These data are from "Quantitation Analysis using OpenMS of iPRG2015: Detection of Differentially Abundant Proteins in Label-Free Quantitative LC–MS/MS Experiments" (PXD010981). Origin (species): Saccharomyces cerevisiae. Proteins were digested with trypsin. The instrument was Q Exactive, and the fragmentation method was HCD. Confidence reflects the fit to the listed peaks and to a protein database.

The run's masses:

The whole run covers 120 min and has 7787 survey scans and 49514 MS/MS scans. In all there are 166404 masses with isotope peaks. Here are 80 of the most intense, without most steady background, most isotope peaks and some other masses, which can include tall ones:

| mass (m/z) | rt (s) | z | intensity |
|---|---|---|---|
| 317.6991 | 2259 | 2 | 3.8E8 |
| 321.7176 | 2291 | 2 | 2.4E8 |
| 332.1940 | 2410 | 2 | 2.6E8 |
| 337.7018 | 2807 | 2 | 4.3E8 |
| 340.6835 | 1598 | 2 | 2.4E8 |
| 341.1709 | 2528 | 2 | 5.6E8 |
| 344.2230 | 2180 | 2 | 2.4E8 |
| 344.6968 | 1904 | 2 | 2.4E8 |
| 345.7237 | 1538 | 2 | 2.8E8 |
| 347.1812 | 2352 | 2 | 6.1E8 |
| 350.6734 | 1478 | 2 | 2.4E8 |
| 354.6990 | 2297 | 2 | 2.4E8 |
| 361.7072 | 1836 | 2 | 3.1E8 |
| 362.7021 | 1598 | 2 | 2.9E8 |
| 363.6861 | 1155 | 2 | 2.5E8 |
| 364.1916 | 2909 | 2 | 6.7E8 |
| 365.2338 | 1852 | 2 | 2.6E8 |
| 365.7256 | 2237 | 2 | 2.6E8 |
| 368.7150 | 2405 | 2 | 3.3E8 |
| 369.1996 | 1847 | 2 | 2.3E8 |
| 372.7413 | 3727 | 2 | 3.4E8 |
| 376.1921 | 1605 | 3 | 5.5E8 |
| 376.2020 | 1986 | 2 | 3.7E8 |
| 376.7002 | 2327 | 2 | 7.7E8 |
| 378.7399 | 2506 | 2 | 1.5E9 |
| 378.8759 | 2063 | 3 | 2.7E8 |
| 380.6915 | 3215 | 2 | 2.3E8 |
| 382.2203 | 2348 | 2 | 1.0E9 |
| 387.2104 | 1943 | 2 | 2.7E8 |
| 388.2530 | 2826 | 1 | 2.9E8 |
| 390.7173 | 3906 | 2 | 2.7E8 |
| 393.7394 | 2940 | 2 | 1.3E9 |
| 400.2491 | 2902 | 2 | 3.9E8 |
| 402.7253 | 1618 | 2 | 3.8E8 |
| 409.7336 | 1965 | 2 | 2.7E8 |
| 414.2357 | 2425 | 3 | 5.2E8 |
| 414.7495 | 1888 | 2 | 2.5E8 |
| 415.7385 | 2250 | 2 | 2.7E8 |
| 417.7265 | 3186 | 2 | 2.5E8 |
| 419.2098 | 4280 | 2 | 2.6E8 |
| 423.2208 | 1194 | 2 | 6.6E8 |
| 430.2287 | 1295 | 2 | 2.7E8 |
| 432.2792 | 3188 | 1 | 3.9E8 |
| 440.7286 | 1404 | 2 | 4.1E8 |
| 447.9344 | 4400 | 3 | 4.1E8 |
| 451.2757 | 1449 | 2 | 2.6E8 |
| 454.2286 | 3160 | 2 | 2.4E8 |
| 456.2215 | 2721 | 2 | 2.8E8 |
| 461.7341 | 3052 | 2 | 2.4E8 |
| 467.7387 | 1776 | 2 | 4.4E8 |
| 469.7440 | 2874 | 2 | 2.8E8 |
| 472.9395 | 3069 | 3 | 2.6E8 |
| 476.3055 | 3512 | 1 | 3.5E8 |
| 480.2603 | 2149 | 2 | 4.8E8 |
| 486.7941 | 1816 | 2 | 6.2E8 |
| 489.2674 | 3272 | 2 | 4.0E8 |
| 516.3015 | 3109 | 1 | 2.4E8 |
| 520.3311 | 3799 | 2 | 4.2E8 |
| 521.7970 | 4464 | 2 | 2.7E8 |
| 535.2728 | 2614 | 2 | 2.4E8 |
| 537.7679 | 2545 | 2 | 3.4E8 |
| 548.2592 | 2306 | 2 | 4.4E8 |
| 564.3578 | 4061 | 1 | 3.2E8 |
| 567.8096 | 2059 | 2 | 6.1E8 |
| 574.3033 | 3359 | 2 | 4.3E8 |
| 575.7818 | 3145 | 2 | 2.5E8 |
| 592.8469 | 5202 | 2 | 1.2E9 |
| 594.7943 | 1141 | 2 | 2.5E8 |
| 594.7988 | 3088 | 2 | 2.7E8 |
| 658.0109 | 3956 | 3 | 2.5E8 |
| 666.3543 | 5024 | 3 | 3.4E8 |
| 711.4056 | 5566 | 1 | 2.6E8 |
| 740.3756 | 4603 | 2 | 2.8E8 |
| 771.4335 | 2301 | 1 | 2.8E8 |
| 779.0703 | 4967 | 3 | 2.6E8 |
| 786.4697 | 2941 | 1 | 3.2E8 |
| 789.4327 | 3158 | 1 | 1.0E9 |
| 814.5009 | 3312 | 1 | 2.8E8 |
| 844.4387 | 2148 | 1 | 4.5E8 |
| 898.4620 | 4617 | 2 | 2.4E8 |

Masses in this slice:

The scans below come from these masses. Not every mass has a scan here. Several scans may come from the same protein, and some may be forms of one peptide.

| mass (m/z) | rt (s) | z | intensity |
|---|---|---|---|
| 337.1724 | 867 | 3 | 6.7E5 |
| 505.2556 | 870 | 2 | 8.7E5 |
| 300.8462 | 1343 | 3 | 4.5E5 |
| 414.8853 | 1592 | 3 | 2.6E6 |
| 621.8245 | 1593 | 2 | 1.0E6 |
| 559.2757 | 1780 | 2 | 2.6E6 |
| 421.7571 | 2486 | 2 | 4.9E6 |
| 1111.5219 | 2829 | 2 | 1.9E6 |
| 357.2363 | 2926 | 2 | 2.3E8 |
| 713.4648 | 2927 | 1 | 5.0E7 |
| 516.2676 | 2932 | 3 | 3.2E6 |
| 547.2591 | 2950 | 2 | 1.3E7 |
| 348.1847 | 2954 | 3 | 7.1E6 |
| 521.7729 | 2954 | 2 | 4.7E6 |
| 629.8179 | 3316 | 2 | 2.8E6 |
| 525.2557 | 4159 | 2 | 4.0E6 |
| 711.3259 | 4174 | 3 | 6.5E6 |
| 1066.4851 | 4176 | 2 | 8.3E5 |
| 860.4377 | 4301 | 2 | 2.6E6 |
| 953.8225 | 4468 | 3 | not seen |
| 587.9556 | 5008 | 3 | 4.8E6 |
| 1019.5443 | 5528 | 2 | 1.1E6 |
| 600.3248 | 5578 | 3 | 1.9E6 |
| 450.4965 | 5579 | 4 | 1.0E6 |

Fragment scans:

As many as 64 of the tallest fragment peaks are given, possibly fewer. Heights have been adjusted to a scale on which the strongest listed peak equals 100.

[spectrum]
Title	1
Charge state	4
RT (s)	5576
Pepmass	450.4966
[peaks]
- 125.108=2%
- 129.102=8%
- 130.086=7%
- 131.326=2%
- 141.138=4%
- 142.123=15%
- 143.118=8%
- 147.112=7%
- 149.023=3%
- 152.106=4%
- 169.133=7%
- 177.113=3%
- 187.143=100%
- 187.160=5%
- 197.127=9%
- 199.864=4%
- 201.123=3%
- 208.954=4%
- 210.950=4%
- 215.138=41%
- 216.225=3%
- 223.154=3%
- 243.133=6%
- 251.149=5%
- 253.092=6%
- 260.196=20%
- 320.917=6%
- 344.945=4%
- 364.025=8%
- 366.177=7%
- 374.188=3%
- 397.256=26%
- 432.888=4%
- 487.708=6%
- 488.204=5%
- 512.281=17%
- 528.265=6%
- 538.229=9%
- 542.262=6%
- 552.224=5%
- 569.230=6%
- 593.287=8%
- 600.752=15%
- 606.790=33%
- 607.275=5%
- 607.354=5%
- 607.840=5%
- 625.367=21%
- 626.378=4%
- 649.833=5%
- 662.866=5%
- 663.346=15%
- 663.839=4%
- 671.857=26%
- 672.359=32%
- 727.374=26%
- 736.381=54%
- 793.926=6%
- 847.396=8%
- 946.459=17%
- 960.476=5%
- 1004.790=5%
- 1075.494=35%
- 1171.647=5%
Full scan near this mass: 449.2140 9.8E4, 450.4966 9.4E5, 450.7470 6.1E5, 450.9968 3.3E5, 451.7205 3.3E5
Ranking: {"LTLEEGRDFLLDHLK": 0.99}
Source protein: [NU+] prion formation protein 1 (NEW1, Q08972)
Peak annotations: y1-H2O 129.102, y1-NH3 130.086, y1 147.112, a2 187.143, b2-H2O 197.127, b2 215.138, internal-HL-CO 223.154, internal-LE 243.133, internal-HL 251.149, internal-DH 253.092, y2 260.196, internal-LDH 366.177, y3 397.256, y4 512.281, y5-H2O 607.354, y5 625.367, y11-NH3(2+) 663.346, y11(2+) 671.857, y11(2+) isotope 672.359, y12-H2O(2+) 727.374, y12(2+) 736.381

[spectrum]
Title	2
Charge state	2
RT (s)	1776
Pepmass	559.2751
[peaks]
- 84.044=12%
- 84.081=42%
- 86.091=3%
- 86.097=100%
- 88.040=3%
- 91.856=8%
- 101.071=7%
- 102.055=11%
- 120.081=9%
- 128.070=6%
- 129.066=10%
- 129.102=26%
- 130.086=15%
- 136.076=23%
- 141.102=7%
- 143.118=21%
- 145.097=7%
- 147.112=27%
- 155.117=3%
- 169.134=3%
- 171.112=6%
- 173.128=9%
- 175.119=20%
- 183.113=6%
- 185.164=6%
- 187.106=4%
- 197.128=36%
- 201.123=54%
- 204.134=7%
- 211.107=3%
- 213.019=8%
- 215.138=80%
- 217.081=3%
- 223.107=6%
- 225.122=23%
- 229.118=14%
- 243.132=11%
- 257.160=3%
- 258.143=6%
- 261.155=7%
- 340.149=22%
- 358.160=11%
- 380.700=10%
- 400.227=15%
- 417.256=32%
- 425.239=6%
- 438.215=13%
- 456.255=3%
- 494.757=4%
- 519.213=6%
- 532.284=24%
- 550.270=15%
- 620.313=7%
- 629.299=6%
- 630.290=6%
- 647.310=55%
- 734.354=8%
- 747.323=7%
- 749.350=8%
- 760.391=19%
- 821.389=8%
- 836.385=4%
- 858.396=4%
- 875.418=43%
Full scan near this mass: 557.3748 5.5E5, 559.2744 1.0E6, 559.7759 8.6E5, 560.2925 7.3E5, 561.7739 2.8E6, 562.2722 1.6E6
Ranking: {"EIDIDDGRGK": 0.99}
Source protein: [NU+] prion formation protein 1 (NEW1, Q08972)
Peak annotations: imm E-H2O 84.044, imm K-NH3 84.081, imm L/I 86.097, imm D 88.040, a1 102.055, y1-H2O 129.102, y1-NH3 130.086, y1 147.112, y2-NH3 187.106, internal-ID-CO 201.123, y2 204.134, a2 215.138, b2-H2O 225.122, internal-ID 229.118, b2 243.132, b3-H2O 340.149, b3 358.160, y7(2+) 380.700, y4-NH3 400.227, y4 417.256, y8(2+) 438.215, y9(2+) 494.757, y5 532.284, precursor-H2O(2+) 550.270, y6-H2O 629.299, y6-NH3 630.290, y6 647.310, y7 760.391, y8-NH3 858.396, y8 875.418

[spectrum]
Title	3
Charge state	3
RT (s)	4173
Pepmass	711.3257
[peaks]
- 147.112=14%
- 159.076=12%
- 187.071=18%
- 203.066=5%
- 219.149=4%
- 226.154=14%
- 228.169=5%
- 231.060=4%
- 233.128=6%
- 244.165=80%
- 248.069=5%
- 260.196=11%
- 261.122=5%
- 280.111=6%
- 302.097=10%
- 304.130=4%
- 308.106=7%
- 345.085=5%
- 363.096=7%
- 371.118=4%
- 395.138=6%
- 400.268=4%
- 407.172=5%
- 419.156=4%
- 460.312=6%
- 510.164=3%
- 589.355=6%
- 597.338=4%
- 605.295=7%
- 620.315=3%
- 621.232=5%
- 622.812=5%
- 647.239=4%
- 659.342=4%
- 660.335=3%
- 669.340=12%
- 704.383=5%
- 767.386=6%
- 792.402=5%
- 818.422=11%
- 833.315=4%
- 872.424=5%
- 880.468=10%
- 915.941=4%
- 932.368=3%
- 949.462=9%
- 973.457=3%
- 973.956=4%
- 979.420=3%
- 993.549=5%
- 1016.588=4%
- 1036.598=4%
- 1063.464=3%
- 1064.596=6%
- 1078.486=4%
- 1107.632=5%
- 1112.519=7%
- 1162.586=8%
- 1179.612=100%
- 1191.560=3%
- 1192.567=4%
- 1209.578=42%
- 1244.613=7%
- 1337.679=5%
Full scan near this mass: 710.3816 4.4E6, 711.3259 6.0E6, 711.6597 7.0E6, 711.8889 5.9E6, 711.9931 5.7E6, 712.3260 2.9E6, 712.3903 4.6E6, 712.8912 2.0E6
Ranking: {"ADDSC(cam)FVKPYMNDETVIK": 0.99}
Source protein: [NU+] prion formation protein 1 (NEW1, Q08972)
Peak annotations: y1 147.112, a2 159.076, b2 187.071, y2 260.196, b3 302.097, internal-DSC(cam)-H2O 345.085, internal-DSC(cam) 363.096, b4-H2O 371.118, internal-SC(cam)F 395.138, internal-C(cam)FV 407.172, y4 460.312, internal-DSC(cam)F 510.164, y5 589.355, y10(2+) 605.295, internal-PYMND 621.232, y11-H2O(2+) 660.335, y11(2+) 669.340, y6 704.383, y13(2+) 792.402, y7 818.422, y14(2+) 872.424, y15(2+) 915.941, y8 949.462, y16(2+) 973.457, y16(2+) isotope 973.956, y9 1112.519, y10-H2O 1191.560, y10-H2O isotope 1192.567, y10 1209.578, y11 1337.679

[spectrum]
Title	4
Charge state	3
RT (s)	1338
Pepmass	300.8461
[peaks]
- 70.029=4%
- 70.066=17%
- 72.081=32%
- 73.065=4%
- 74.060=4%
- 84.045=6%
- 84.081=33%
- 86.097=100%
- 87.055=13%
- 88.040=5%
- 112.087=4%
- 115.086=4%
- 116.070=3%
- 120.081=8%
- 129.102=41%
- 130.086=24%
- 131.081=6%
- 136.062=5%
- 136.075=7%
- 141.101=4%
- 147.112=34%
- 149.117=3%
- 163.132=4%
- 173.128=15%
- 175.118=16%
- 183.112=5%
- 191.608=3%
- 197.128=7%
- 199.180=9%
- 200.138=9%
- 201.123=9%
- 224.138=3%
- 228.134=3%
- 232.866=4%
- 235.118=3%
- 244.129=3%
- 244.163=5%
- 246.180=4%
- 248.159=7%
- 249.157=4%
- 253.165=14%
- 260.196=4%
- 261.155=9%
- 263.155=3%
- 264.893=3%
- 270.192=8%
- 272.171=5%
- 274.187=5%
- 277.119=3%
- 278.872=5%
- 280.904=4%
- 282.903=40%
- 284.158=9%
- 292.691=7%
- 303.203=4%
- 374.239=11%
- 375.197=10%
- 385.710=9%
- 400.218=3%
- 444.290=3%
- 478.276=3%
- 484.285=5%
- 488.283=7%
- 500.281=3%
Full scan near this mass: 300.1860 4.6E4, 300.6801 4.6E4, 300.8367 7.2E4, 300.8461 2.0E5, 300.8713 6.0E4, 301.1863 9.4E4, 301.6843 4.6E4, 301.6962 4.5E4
Ranking: {"LRVDNGVK": 0.98}
Source protein: Eukaryotic translation initiation factor 2A (YGR054W, P53235)
Peak annotations: imm V 72.081, y1(2+) 74.060, imm K-NH3 84.081, imm L/I 86.097, imm N 87.055, imm D 88.040, imm R-NH3 112.087, y1-H2O 129.102, y1-NH3 130.086, y1 147.112, y2 246.180, b2-NH3 253.165, b2 270.192, y3 303.203, y7-NH3(2+) 385.710, y4-NH3 400.218, b4 484.285

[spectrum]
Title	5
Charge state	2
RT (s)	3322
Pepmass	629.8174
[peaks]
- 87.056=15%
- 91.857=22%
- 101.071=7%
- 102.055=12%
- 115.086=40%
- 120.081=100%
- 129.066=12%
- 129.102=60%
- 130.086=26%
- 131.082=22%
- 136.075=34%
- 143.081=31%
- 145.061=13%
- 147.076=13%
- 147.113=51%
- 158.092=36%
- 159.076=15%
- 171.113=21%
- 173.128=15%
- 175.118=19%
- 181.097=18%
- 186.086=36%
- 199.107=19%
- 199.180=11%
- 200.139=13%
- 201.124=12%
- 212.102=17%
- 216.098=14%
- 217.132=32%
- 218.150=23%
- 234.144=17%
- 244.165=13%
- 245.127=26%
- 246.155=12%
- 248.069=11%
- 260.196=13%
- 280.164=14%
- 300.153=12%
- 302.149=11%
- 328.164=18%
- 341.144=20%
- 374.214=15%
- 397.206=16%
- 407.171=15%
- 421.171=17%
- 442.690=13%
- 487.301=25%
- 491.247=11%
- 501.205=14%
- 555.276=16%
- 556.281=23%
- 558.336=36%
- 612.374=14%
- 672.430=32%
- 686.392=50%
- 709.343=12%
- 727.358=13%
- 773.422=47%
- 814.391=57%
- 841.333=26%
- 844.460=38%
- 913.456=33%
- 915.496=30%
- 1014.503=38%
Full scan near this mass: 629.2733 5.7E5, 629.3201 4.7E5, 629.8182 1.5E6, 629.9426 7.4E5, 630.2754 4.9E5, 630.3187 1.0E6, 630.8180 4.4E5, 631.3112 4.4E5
Ranking: {"FPTVSATSAYSK": 0.99}
Source protein: Uncharacterized protein YGR130C (YGR130C, P53278)
Peak annotations: imm F 120.081, y1-H2O 129.102, y1-NH3 130.086, imm Y 136.075, y1 147.113, a2 217.132, y2 234.144, b2 245.127, b3-H2O 328.164, y3 397.206, y5 555.276, y11(2+) 556.281, y7-H2O 709.343, y7 727.358, y8 814.391, y9 913.456, y10 1014.503

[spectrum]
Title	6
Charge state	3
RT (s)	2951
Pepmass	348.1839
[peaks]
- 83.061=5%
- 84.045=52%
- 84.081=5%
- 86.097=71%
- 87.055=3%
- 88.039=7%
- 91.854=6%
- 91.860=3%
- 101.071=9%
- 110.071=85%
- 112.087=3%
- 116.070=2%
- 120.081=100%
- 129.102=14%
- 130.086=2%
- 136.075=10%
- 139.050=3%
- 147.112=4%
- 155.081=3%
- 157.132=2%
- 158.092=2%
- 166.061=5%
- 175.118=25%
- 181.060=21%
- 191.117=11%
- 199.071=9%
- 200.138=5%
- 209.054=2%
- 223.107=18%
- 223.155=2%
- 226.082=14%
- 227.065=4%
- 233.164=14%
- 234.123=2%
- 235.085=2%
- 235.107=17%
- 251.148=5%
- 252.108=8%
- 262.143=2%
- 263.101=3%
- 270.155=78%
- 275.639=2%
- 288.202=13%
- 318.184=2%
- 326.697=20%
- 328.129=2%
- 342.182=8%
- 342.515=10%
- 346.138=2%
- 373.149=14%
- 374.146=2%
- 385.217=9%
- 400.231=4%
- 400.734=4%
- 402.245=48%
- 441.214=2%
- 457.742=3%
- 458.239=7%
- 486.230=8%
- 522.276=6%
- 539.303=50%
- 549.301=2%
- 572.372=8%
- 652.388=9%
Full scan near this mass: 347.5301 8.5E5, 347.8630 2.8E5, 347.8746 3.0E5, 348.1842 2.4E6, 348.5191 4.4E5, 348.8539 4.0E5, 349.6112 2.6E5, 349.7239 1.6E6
Ranking: {"QDFIHNLR": 0.99}
Source protein: [NU+] prion formation protein 1 (NEW1, Q08972)
Peak annotations: imm Q-NH3 84.045, imm L/I 86.097, imm N 87.055, imm D 88.039, a1 101.071, imm H 110.071, imm R-NH3 112.087, imm F 120.081, y1-NH3 158.092, y1 175.118, internal-IH-CO 223.155, b2-H2O 226.082, b2-NH3 227.065, internal-DF-CO 235.107, internal-IH 251.148, internal-HN 252.108, internal-DF 263.101, y4(2+) 270.155, y2 288.202, y5-NH3(2+) 318.184, y5(2+) 326.697, precursor-H2O(3+) 342.182, precursor-H2O(3+) isotope 342.515, b3-H2O 373.149, y3-NH3 385.217, y6(2+) 400.231, y6(2+) isotope 400.734, y3 402.245, y7(2+) 457.742, b4-H2O 486.230, y4-NH3 522.276, y4 539.303, y5 652.388

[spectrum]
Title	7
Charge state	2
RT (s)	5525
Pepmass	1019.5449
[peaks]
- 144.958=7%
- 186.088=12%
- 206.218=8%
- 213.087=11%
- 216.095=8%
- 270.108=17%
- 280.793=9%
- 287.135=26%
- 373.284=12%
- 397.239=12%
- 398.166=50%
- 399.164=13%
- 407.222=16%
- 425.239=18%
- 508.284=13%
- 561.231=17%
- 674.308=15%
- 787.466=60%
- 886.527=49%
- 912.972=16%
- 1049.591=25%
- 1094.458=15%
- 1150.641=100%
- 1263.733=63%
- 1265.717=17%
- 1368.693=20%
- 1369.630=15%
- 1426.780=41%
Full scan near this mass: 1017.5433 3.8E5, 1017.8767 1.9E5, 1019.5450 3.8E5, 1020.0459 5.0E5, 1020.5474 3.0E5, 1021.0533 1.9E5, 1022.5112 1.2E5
Ranking: {"LTPDGQYLTYVSQAQLLK": 0.90}
Source protein: U3 small nucleolar RNA-associated protein 13 (UTP13, Q05946)
Peak annotations: internal-GQ 186.088, internal-PD 213.087, internal-SQ 216.095, internal-PDG 270.108, internal-SQA 287.135, y3 373.284, internal-PDGQ 398.166, internal-PDGQY 561.231, internal-PDGQYL 674.308, y7 787.466, y8 886.527, y9 1049.591, y10 1150.641, y11 1263.733, y12 1426.780

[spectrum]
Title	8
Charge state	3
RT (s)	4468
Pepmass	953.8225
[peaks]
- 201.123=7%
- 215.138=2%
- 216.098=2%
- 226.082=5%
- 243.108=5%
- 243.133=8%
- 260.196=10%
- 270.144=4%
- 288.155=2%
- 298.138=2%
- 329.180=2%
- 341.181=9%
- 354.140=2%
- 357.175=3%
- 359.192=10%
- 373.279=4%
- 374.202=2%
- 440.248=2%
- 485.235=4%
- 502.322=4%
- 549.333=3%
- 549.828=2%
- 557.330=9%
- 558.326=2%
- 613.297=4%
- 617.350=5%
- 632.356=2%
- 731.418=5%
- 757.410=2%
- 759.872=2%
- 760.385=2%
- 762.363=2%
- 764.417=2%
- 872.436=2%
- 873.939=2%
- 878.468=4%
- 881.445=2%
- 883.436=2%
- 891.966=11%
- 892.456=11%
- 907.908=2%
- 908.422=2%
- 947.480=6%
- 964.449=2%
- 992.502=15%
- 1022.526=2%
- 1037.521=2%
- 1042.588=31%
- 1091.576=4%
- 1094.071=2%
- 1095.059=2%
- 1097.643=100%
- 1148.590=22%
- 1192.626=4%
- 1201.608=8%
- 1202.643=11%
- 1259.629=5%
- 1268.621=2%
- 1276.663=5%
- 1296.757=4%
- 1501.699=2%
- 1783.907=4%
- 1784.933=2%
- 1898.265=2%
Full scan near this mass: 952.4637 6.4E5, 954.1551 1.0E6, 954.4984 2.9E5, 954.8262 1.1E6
Ranking: {"SLSAVSQLYQPENHLGLHQAEPAEIK": 0.90}
Source protein: Rotenone-insensitive NADH-ubiquinone oxidoreductase, mitochondrial (NDI1, P32340)
Peak annotations: b2 201.123, y2 260.196, b3-H2O 270.144, b3 288.155, internal-AEP 298.138, internal-SQL 329.180, b4-H2O 341.181, b4 359.192, b5-H2O 440.248, y5 557.330, y7 757.410, y16(2+) 891.966, y17-NH3(2+) 947.480, y9 1022.526, y18(2+) 1037.521, y19(2+) 1094.071, y11 1192.626, y21(2+) 1201.608

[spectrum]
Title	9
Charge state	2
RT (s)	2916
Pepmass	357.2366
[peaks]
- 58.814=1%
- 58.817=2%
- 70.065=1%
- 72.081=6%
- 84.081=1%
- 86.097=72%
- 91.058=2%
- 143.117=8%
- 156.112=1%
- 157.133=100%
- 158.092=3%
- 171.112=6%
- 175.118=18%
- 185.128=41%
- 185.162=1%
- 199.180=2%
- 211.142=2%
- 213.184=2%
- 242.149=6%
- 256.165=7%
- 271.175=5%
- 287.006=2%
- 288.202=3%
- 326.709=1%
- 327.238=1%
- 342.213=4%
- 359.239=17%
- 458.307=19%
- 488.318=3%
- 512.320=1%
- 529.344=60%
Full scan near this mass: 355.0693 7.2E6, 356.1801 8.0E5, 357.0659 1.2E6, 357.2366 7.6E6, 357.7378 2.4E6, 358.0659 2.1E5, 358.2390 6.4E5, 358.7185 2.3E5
Ranking: {"ALAVAIR": 0.99}
Source protein: [NU+] prion formation protein 1 (NEW1, Q08972) (or a close relative)
Peak annotations: imm V 72.081, imm L/I 86.097, internal-AV-CO 143.117, a2 157.133, y1-NH3 158.092, internal-AV 171.112, y1 175.118, b2 185.128, internal-AVA 242.149, b3 256.165, y2-NH3 271.175, y2 288.202, y3-NH3 342.213, y3 359.239, y4 458.307, y5-NH3 512.320, y5 529.344

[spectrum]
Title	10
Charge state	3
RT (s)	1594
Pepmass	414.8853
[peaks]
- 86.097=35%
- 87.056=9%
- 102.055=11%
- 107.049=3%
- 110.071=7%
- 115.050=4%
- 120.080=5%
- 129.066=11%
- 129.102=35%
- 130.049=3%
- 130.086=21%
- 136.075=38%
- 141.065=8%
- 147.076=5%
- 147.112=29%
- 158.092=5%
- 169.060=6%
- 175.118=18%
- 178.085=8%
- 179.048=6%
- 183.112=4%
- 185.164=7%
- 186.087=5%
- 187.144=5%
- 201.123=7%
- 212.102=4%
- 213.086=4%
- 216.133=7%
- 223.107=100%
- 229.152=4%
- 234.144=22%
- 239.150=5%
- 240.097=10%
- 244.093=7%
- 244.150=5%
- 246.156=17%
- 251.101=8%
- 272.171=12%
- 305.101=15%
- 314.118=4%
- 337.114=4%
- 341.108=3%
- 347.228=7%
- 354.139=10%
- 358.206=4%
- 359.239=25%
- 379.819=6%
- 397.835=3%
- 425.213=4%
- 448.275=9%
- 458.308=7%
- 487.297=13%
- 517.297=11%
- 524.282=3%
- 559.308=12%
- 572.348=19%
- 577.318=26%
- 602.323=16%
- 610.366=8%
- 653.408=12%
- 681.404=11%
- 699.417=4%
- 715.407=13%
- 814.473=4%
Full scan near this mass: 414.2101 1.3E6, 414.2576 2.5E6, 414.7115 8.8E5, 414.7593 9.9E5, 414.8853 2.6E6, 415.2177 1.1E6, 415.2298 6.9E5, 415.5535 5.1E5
Ranking: {"ANGGEVLDSKPR": 0.99}
Source protein: DNA-binding protein RAP1 (RAP1, P11938)
Peak annotations: imm L/I 86.097, imm N 87.056, imm E 102.055, a2 158.092, b2-NH3 169.060, y1 175.118, b2 186.087, y4(2+) 244.150, y2 272.171, y6(2+) 358.206, y4 487.297, y5 602.323, y6 715.407, y7 814.473

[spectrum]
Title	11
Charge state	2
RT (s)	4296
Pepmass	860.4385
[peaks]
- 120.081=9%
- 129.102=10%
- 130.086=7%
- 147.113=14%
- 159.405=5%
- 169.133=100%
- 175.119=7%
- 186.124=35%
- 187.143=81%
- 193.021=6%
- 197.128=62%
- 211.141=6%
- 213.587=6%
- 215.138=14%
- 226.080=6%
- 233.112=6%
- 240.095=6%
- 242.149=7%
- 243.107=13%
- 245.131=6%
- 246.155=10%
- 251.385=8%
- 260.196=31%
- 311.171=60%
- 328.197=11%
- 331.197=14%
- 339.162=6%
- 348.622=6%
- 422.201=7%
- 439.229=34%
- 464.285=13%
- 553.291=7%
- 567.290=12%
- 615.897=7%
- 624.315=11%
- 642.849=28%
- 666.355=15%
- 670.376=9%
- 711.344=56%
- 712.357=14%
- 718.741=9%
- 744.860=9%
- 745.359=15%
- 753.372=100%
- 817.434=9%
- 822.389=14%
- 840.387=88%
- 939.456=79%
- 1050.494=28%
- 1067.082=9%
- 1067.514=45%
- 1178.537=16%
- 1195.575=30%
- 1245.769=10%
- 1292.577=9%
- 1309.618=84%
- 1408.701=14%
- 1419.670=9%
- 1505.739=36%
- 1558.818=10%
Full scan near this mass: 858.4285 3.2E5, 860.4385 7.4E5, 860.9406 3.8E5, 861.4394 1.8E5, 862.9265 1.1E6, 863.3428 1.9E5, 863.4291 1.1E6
Ranking: {"TLPVNQQVESC(cam)GFLK": 0.99}
Source protein: U3 small nucleolar RNA-associated protein 13 (UTP13, Q05946)
Peak annotations: imm F 120.081, y1-H2O 129.102, y1-NH3 130.086, y1 147.113, a2 187.143, b2-H2O 197.128, internal-LP 211.141, b2 215.138, internal-NQ 243.107, y2 260.196, internal-PVN 311.171, internal-PVNQ 439.229, y4 464.285, internal-PVNQQ 567.290, y5 624.315, internal-PVNQQV 666.355, y6 711.344, y13-NH3(2+) 744.860, y13-NH3(2+) isotope 745.359, y13(2+) 753.372, y7 840.387, y8 939.456, y9-NH3 1050.494, y9 1067.514, y10-NH3 1178.537, y10 1195.575, y11 1309.618, y13 1505.739

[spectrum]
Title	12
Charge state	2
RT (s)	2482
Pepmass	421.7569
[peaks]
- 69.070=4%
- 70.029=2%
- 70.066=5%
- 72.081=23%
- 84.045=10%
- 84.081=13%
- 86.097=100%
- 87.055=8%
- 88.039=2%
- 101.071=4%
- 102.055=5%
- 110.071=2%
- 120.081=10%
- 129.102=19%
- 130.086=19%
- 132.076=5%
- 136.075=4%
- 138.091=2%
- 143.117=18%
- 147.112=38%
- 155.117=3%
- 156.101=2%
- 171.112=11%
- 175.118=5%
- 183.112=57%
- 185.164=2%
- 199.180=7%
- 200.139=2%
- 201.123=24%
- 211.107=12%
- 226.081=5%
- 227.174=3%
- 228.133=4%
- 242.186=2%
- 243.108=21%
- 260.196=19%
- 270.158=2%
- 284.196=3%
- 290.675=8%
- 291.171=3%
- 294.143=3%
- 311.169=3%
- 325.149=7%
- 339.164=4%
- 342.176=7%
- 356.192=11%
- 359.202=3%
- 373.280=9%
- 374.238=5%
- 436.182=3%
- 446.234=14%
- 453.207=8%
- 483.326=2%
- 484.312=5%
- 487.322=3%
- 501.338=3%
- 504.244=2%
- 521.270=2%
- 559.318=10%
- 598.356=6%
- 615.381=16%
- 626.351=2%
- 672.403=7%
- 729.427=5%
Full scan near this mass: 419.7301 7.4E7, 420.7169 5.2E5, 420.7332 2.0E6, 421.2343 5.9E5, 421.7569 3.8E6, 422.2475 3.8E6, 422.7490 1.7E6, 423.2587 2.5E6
Ranking: {"INQINLK": 0.99}
Source protein: Uncharacterized protein YGR130C (YGR130C, P53278)
Peak annotations: imm Q-NH3 84.045, imm K-NH3 84.081, imm L/I 86.097, imm N 87.055, imm Q 101.071, y1-H2O 129.102, y1-NH3 130.086, y1 147.112, a2 200.139, b2-NH3 211.107, b2 228.133, y2-H2O 242.186, y2 260.196, b3-NH3 339.164, b3 356.192, y3 374.238, y4 487.322, y5-NH3 598.356, y5 615.381, y6 729.427

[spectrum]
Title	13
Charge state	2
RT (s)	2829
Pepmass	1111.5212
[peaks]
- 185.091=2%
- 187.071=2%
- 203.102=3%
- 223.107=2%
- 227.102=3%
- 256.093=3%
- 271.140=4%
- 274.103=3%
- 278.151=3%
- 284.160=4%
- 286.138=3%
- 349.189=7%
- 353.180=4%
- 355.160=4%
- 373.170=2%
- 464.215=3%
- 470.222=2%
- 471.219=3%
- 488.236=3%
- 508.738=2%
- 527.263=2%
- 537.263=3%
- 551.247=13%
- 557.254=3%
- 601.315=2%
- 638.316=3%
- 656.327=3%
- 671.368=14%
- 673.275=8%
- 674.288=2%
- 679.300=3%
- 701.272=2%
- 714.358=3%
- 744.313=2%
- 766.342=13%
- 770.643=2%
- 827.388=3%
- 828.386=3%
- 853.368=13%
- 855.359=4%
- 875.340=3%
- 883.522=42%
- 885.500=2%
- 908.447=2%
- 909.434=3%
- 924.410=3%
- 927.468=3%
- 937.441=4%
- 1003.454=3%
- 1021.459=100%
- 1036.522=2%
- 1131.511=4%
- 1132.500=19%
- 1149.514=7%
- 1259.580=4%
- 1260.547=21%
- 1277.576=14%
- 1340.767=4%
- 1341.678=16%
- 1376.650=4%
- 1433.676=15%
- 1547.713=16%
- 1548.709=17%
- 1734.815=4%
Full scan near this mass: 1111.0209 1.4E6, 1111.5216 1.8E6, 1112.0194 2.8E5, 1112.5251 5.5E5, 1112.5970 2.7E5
Ranking: unassigned

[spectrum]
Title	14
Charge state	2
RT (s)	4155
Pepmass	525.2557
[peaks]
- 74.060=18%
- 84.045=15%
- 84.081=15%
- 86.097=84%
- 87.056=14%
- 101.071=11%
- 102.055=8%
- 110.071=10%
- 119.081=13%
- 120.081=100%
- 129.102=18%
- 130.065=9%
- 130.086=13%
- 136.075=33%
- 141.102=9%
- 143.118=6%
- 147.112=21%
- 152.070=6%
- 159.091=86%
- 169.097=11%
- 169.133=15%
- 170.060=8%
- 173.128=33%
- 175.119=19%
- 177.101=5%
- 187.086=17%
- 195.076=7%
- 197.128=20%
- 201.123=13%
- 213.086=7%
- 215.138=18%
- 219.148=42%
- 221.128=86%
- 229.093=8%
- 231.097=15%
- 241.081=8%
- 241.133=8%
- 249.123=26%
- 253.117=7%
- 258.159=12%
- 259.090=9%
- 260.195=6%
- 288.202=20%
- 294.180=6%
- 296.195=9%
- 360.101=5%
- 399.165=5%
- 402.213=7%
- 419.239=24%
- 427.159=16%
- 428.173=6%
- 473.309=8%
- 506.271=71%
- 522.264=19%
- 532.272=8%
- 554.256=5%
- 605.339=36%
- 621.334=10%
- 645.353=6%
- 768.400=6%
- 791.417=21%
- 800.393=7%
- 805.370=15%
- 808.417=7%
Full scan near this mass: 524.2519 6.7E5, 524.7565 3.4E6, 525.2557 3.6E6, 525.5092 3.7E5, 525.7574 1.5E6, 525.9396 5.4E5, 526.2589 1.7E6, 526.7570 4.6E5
Ranking: {"EEWVSPFR": 0.99}
Source protein: Uncharacterized protein YGR130C (YGR130C, P53278)
Peak annotations: imm E-H2O 84.045, a1 102.055, imm F 120.081, imm W 159.091, y1 175.119, a2 231.097, b2-H2O 241.081, b2 259.090, y3-NH3 402.213, y3 419.239, b3-H2O 427.159, y4 506.271, y5 605.339, y6 791.417

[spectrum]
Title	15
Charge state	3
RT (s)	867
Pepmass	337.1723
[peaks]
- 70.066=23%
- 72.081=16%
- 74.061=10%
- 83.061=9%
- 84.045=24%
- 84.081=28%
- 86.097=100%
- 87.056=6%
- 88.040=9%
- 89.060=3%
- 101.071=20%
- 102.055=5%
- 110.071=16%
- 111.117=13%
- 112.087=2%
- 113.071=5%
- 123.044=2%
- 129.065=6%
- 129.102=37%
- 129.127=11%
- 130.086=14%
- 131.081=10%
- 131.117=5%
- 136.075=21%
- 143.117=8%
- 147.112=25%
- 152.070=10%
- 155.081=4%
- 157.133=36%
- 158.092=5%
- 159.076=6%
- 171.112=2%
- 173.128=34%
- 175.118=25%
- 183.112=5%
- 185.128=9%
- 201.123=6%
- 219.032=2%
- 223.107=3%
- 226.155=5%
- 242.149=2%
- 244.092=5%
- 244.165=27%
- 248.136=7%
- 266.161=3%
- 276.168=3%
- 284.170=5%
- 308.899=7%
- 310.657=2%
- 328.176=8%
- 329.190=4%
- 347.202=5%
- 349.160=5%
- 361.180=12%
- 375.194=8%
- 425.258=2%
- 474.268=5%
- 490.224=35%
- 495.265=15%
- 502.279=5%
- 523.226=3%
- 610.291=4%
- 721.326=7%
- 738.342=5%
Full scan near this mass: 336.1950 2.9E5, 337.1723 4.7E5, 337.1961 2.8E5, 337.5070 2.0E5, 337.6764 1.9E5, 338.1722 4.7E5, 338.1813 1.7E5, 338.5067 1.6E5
Ranking: {"ASIQDPNHK": 0.99}
Source protein: Eukaryotic translation initiation factor 2A (YGR054W, P53235)
Peak annotations: imm P 70.066, y1(2+) 74.061, imm Q-NH3 84.045, imm K-NH3 84.081, imm L/I 86.097, imm N 87.056, imm D 88.040, imm Q 101.071, imm H 110.071, y1-H2O 129.102, y1-NH3 130.086, a2 131.081, y1 147.112, b2 159.076, a3 244.165, y4(2+) 248.136, y2-H2O 266.161, y2 284.170, internal-PNH 349.160, y4 495.265, y5 610.291, y6-NH3 721.326

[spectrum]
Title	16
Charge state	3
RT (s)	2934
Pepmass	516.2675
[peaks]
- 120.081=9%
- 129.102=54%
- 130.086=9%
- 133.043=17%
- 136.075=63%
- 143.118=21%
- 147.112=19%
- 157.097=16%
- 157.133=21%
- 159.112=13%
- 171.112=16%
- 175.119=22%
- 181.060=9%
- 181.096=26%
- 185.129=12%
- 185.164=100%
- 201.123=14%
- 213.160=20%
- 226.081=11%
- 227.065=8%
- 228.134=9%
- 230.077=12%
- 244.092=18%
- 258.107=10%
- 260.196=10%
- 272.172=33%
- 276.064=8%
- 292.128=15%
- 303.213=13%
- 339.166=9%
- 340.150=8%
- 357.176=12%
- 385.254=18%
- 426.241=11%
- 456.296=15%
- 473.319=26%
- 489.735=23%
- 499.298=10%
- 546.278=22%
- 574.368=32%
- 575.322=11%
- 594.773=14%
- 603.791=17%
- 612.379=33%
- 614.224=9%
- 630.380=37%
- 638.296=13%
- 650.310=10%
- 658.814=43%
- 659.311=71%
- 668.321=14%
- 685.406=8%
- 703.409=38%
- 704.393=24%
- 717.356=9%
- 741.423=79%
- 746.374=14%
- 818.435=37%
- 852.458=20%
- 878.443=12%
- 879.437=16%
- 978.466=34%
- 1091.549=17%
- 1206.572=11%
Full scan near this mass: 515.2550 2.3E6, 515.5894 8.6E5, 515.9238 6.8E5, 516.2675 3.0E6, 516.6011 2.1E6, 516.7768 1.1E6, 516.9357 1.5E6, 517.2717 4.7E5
Ranking: {"LVQDLC(cam)DETGIRK": 0.99}
Source protein: DNA-binding protein RAP1 (RAP1, P11938)
Peak annotations: y1-H2O 129.102, y1-NH3 130.086, imm C(cam) 133.043, internal-GI-CO 143.118, y1 147.112, internal-GI 171.112, a2 185.164, b2 213.160, internal-VQ 228.134, internal-QD 244.092, internal-C(cam)D 276.064, y2 303.213, internal-QDL 357.176, y4-NH3 456.296, y4 473.319, y8(2+) 489.735, y9(2+) 546.278, y5 574.368, y10(2+) 603.791, y11-H2O(2+) 658.814, y11-NH3(2+) 659.311, y6 703.409, y12(2+) 717.356, y7 818.435, y8 978.466, y9 1091.549, y10 1206.572

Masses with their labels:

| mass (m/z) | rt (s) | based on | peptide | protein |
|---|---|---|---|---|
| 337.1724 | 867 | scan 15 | ASIQDPNHK | YGR054W |
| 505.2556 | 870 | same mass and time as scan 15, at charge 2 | ASIQDPNHK | YGR054W |
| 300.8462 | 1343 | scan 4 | LRVDNGVK | YGR054W |
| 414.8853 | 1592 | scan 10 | ANGGEVLDSKPR | RAP1 |
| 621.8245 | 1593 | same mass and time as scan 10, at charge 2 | ANGGEVLDSKPR | RAP1 |
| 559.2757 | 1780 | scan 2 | EIDIDDGRGK | NEW1 |
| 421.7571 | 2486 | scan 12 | INQINLK | YGR130C |
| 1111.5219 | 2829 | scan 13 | unknown | - |
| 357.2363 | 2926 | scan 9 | ALAVAIR | NEW1 (or a close relative) |
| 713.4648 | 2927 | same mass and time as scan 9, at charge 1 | ALAVAIR | NEW1 (or a close relative) |
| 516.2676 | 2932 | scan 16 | LVQDLC(cam)DETGIRK | RAP1 |
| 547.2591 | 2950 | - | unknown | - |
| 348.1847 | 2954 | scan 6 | QDFIHNLR | NEW1 |
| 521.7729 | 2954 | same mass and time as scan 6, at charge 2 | QDFIHNLR | NEW1 |
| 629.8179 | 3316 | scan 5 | FPTVSATSAYSK | YGR130C |
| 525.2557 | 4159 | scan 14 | EEWVSPFR | YGR130C |
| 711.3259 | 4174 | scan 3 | ADDSC(cam)FVKPYMNDETVIK | NEW1 |
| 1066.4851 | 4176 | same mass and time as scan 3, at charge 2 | ADDSC(cam)FVKPYMNDETVIK | NEW1 |
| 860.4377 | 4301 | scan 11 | TLPVNQQVESC(cam)GFLK | UTP13 |
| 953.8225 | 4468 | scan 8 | SLSAVSQLYQPENHLGLHQAEPAEIK | NDI1 |
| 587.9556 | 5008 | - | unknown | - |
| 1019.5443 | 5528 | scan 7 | LTPDGQYLTYVSQAQLLK | UTP13 |
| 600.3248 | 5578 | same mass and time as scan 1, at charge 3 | LTLEEGRDFLLDHLK | NEW1 |
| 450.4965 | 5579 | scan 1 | LTLEEGRDFLLDHLK | NEW1 |

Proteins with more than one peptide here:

- Scans 1, 2, 3, 6 and 9: 5 peptides of [NU+] prion formation protein 1 (NEW1, Q08972). These scans cover residues 474-488, 492-509, 547-554, 932-941 and 1070-1076 of its 1196 residues. 1 of the peptides could also come from a close relative.
- Scans 4 and 15: 2 peptides of Eukaryotic translation initiation factor 2A (YGR054W, P53235). These scans cover residues 92-100 and 400-407 of its 642 residues.
- Scans 5, 12 and 14: 3 peptides of Uncharacterized protein YGR130C (YGR130C, P53278). These scans cover residues 51-58, 80-91 and 572-578 of its 816 residues.
- Scans 7 and 11: 2 peptides of U3 small nucleolar RNA-associated protein 13 (UTP13, Q05946). These scans cover residues 69-86 and 236-250 of its 817 residues.
- Scans 10 and 16: 2 peptides of DNA-binding protein RAP1 (RAP1, P11938). These scans cover residues 155-166 and 736-748 of its 827 residues.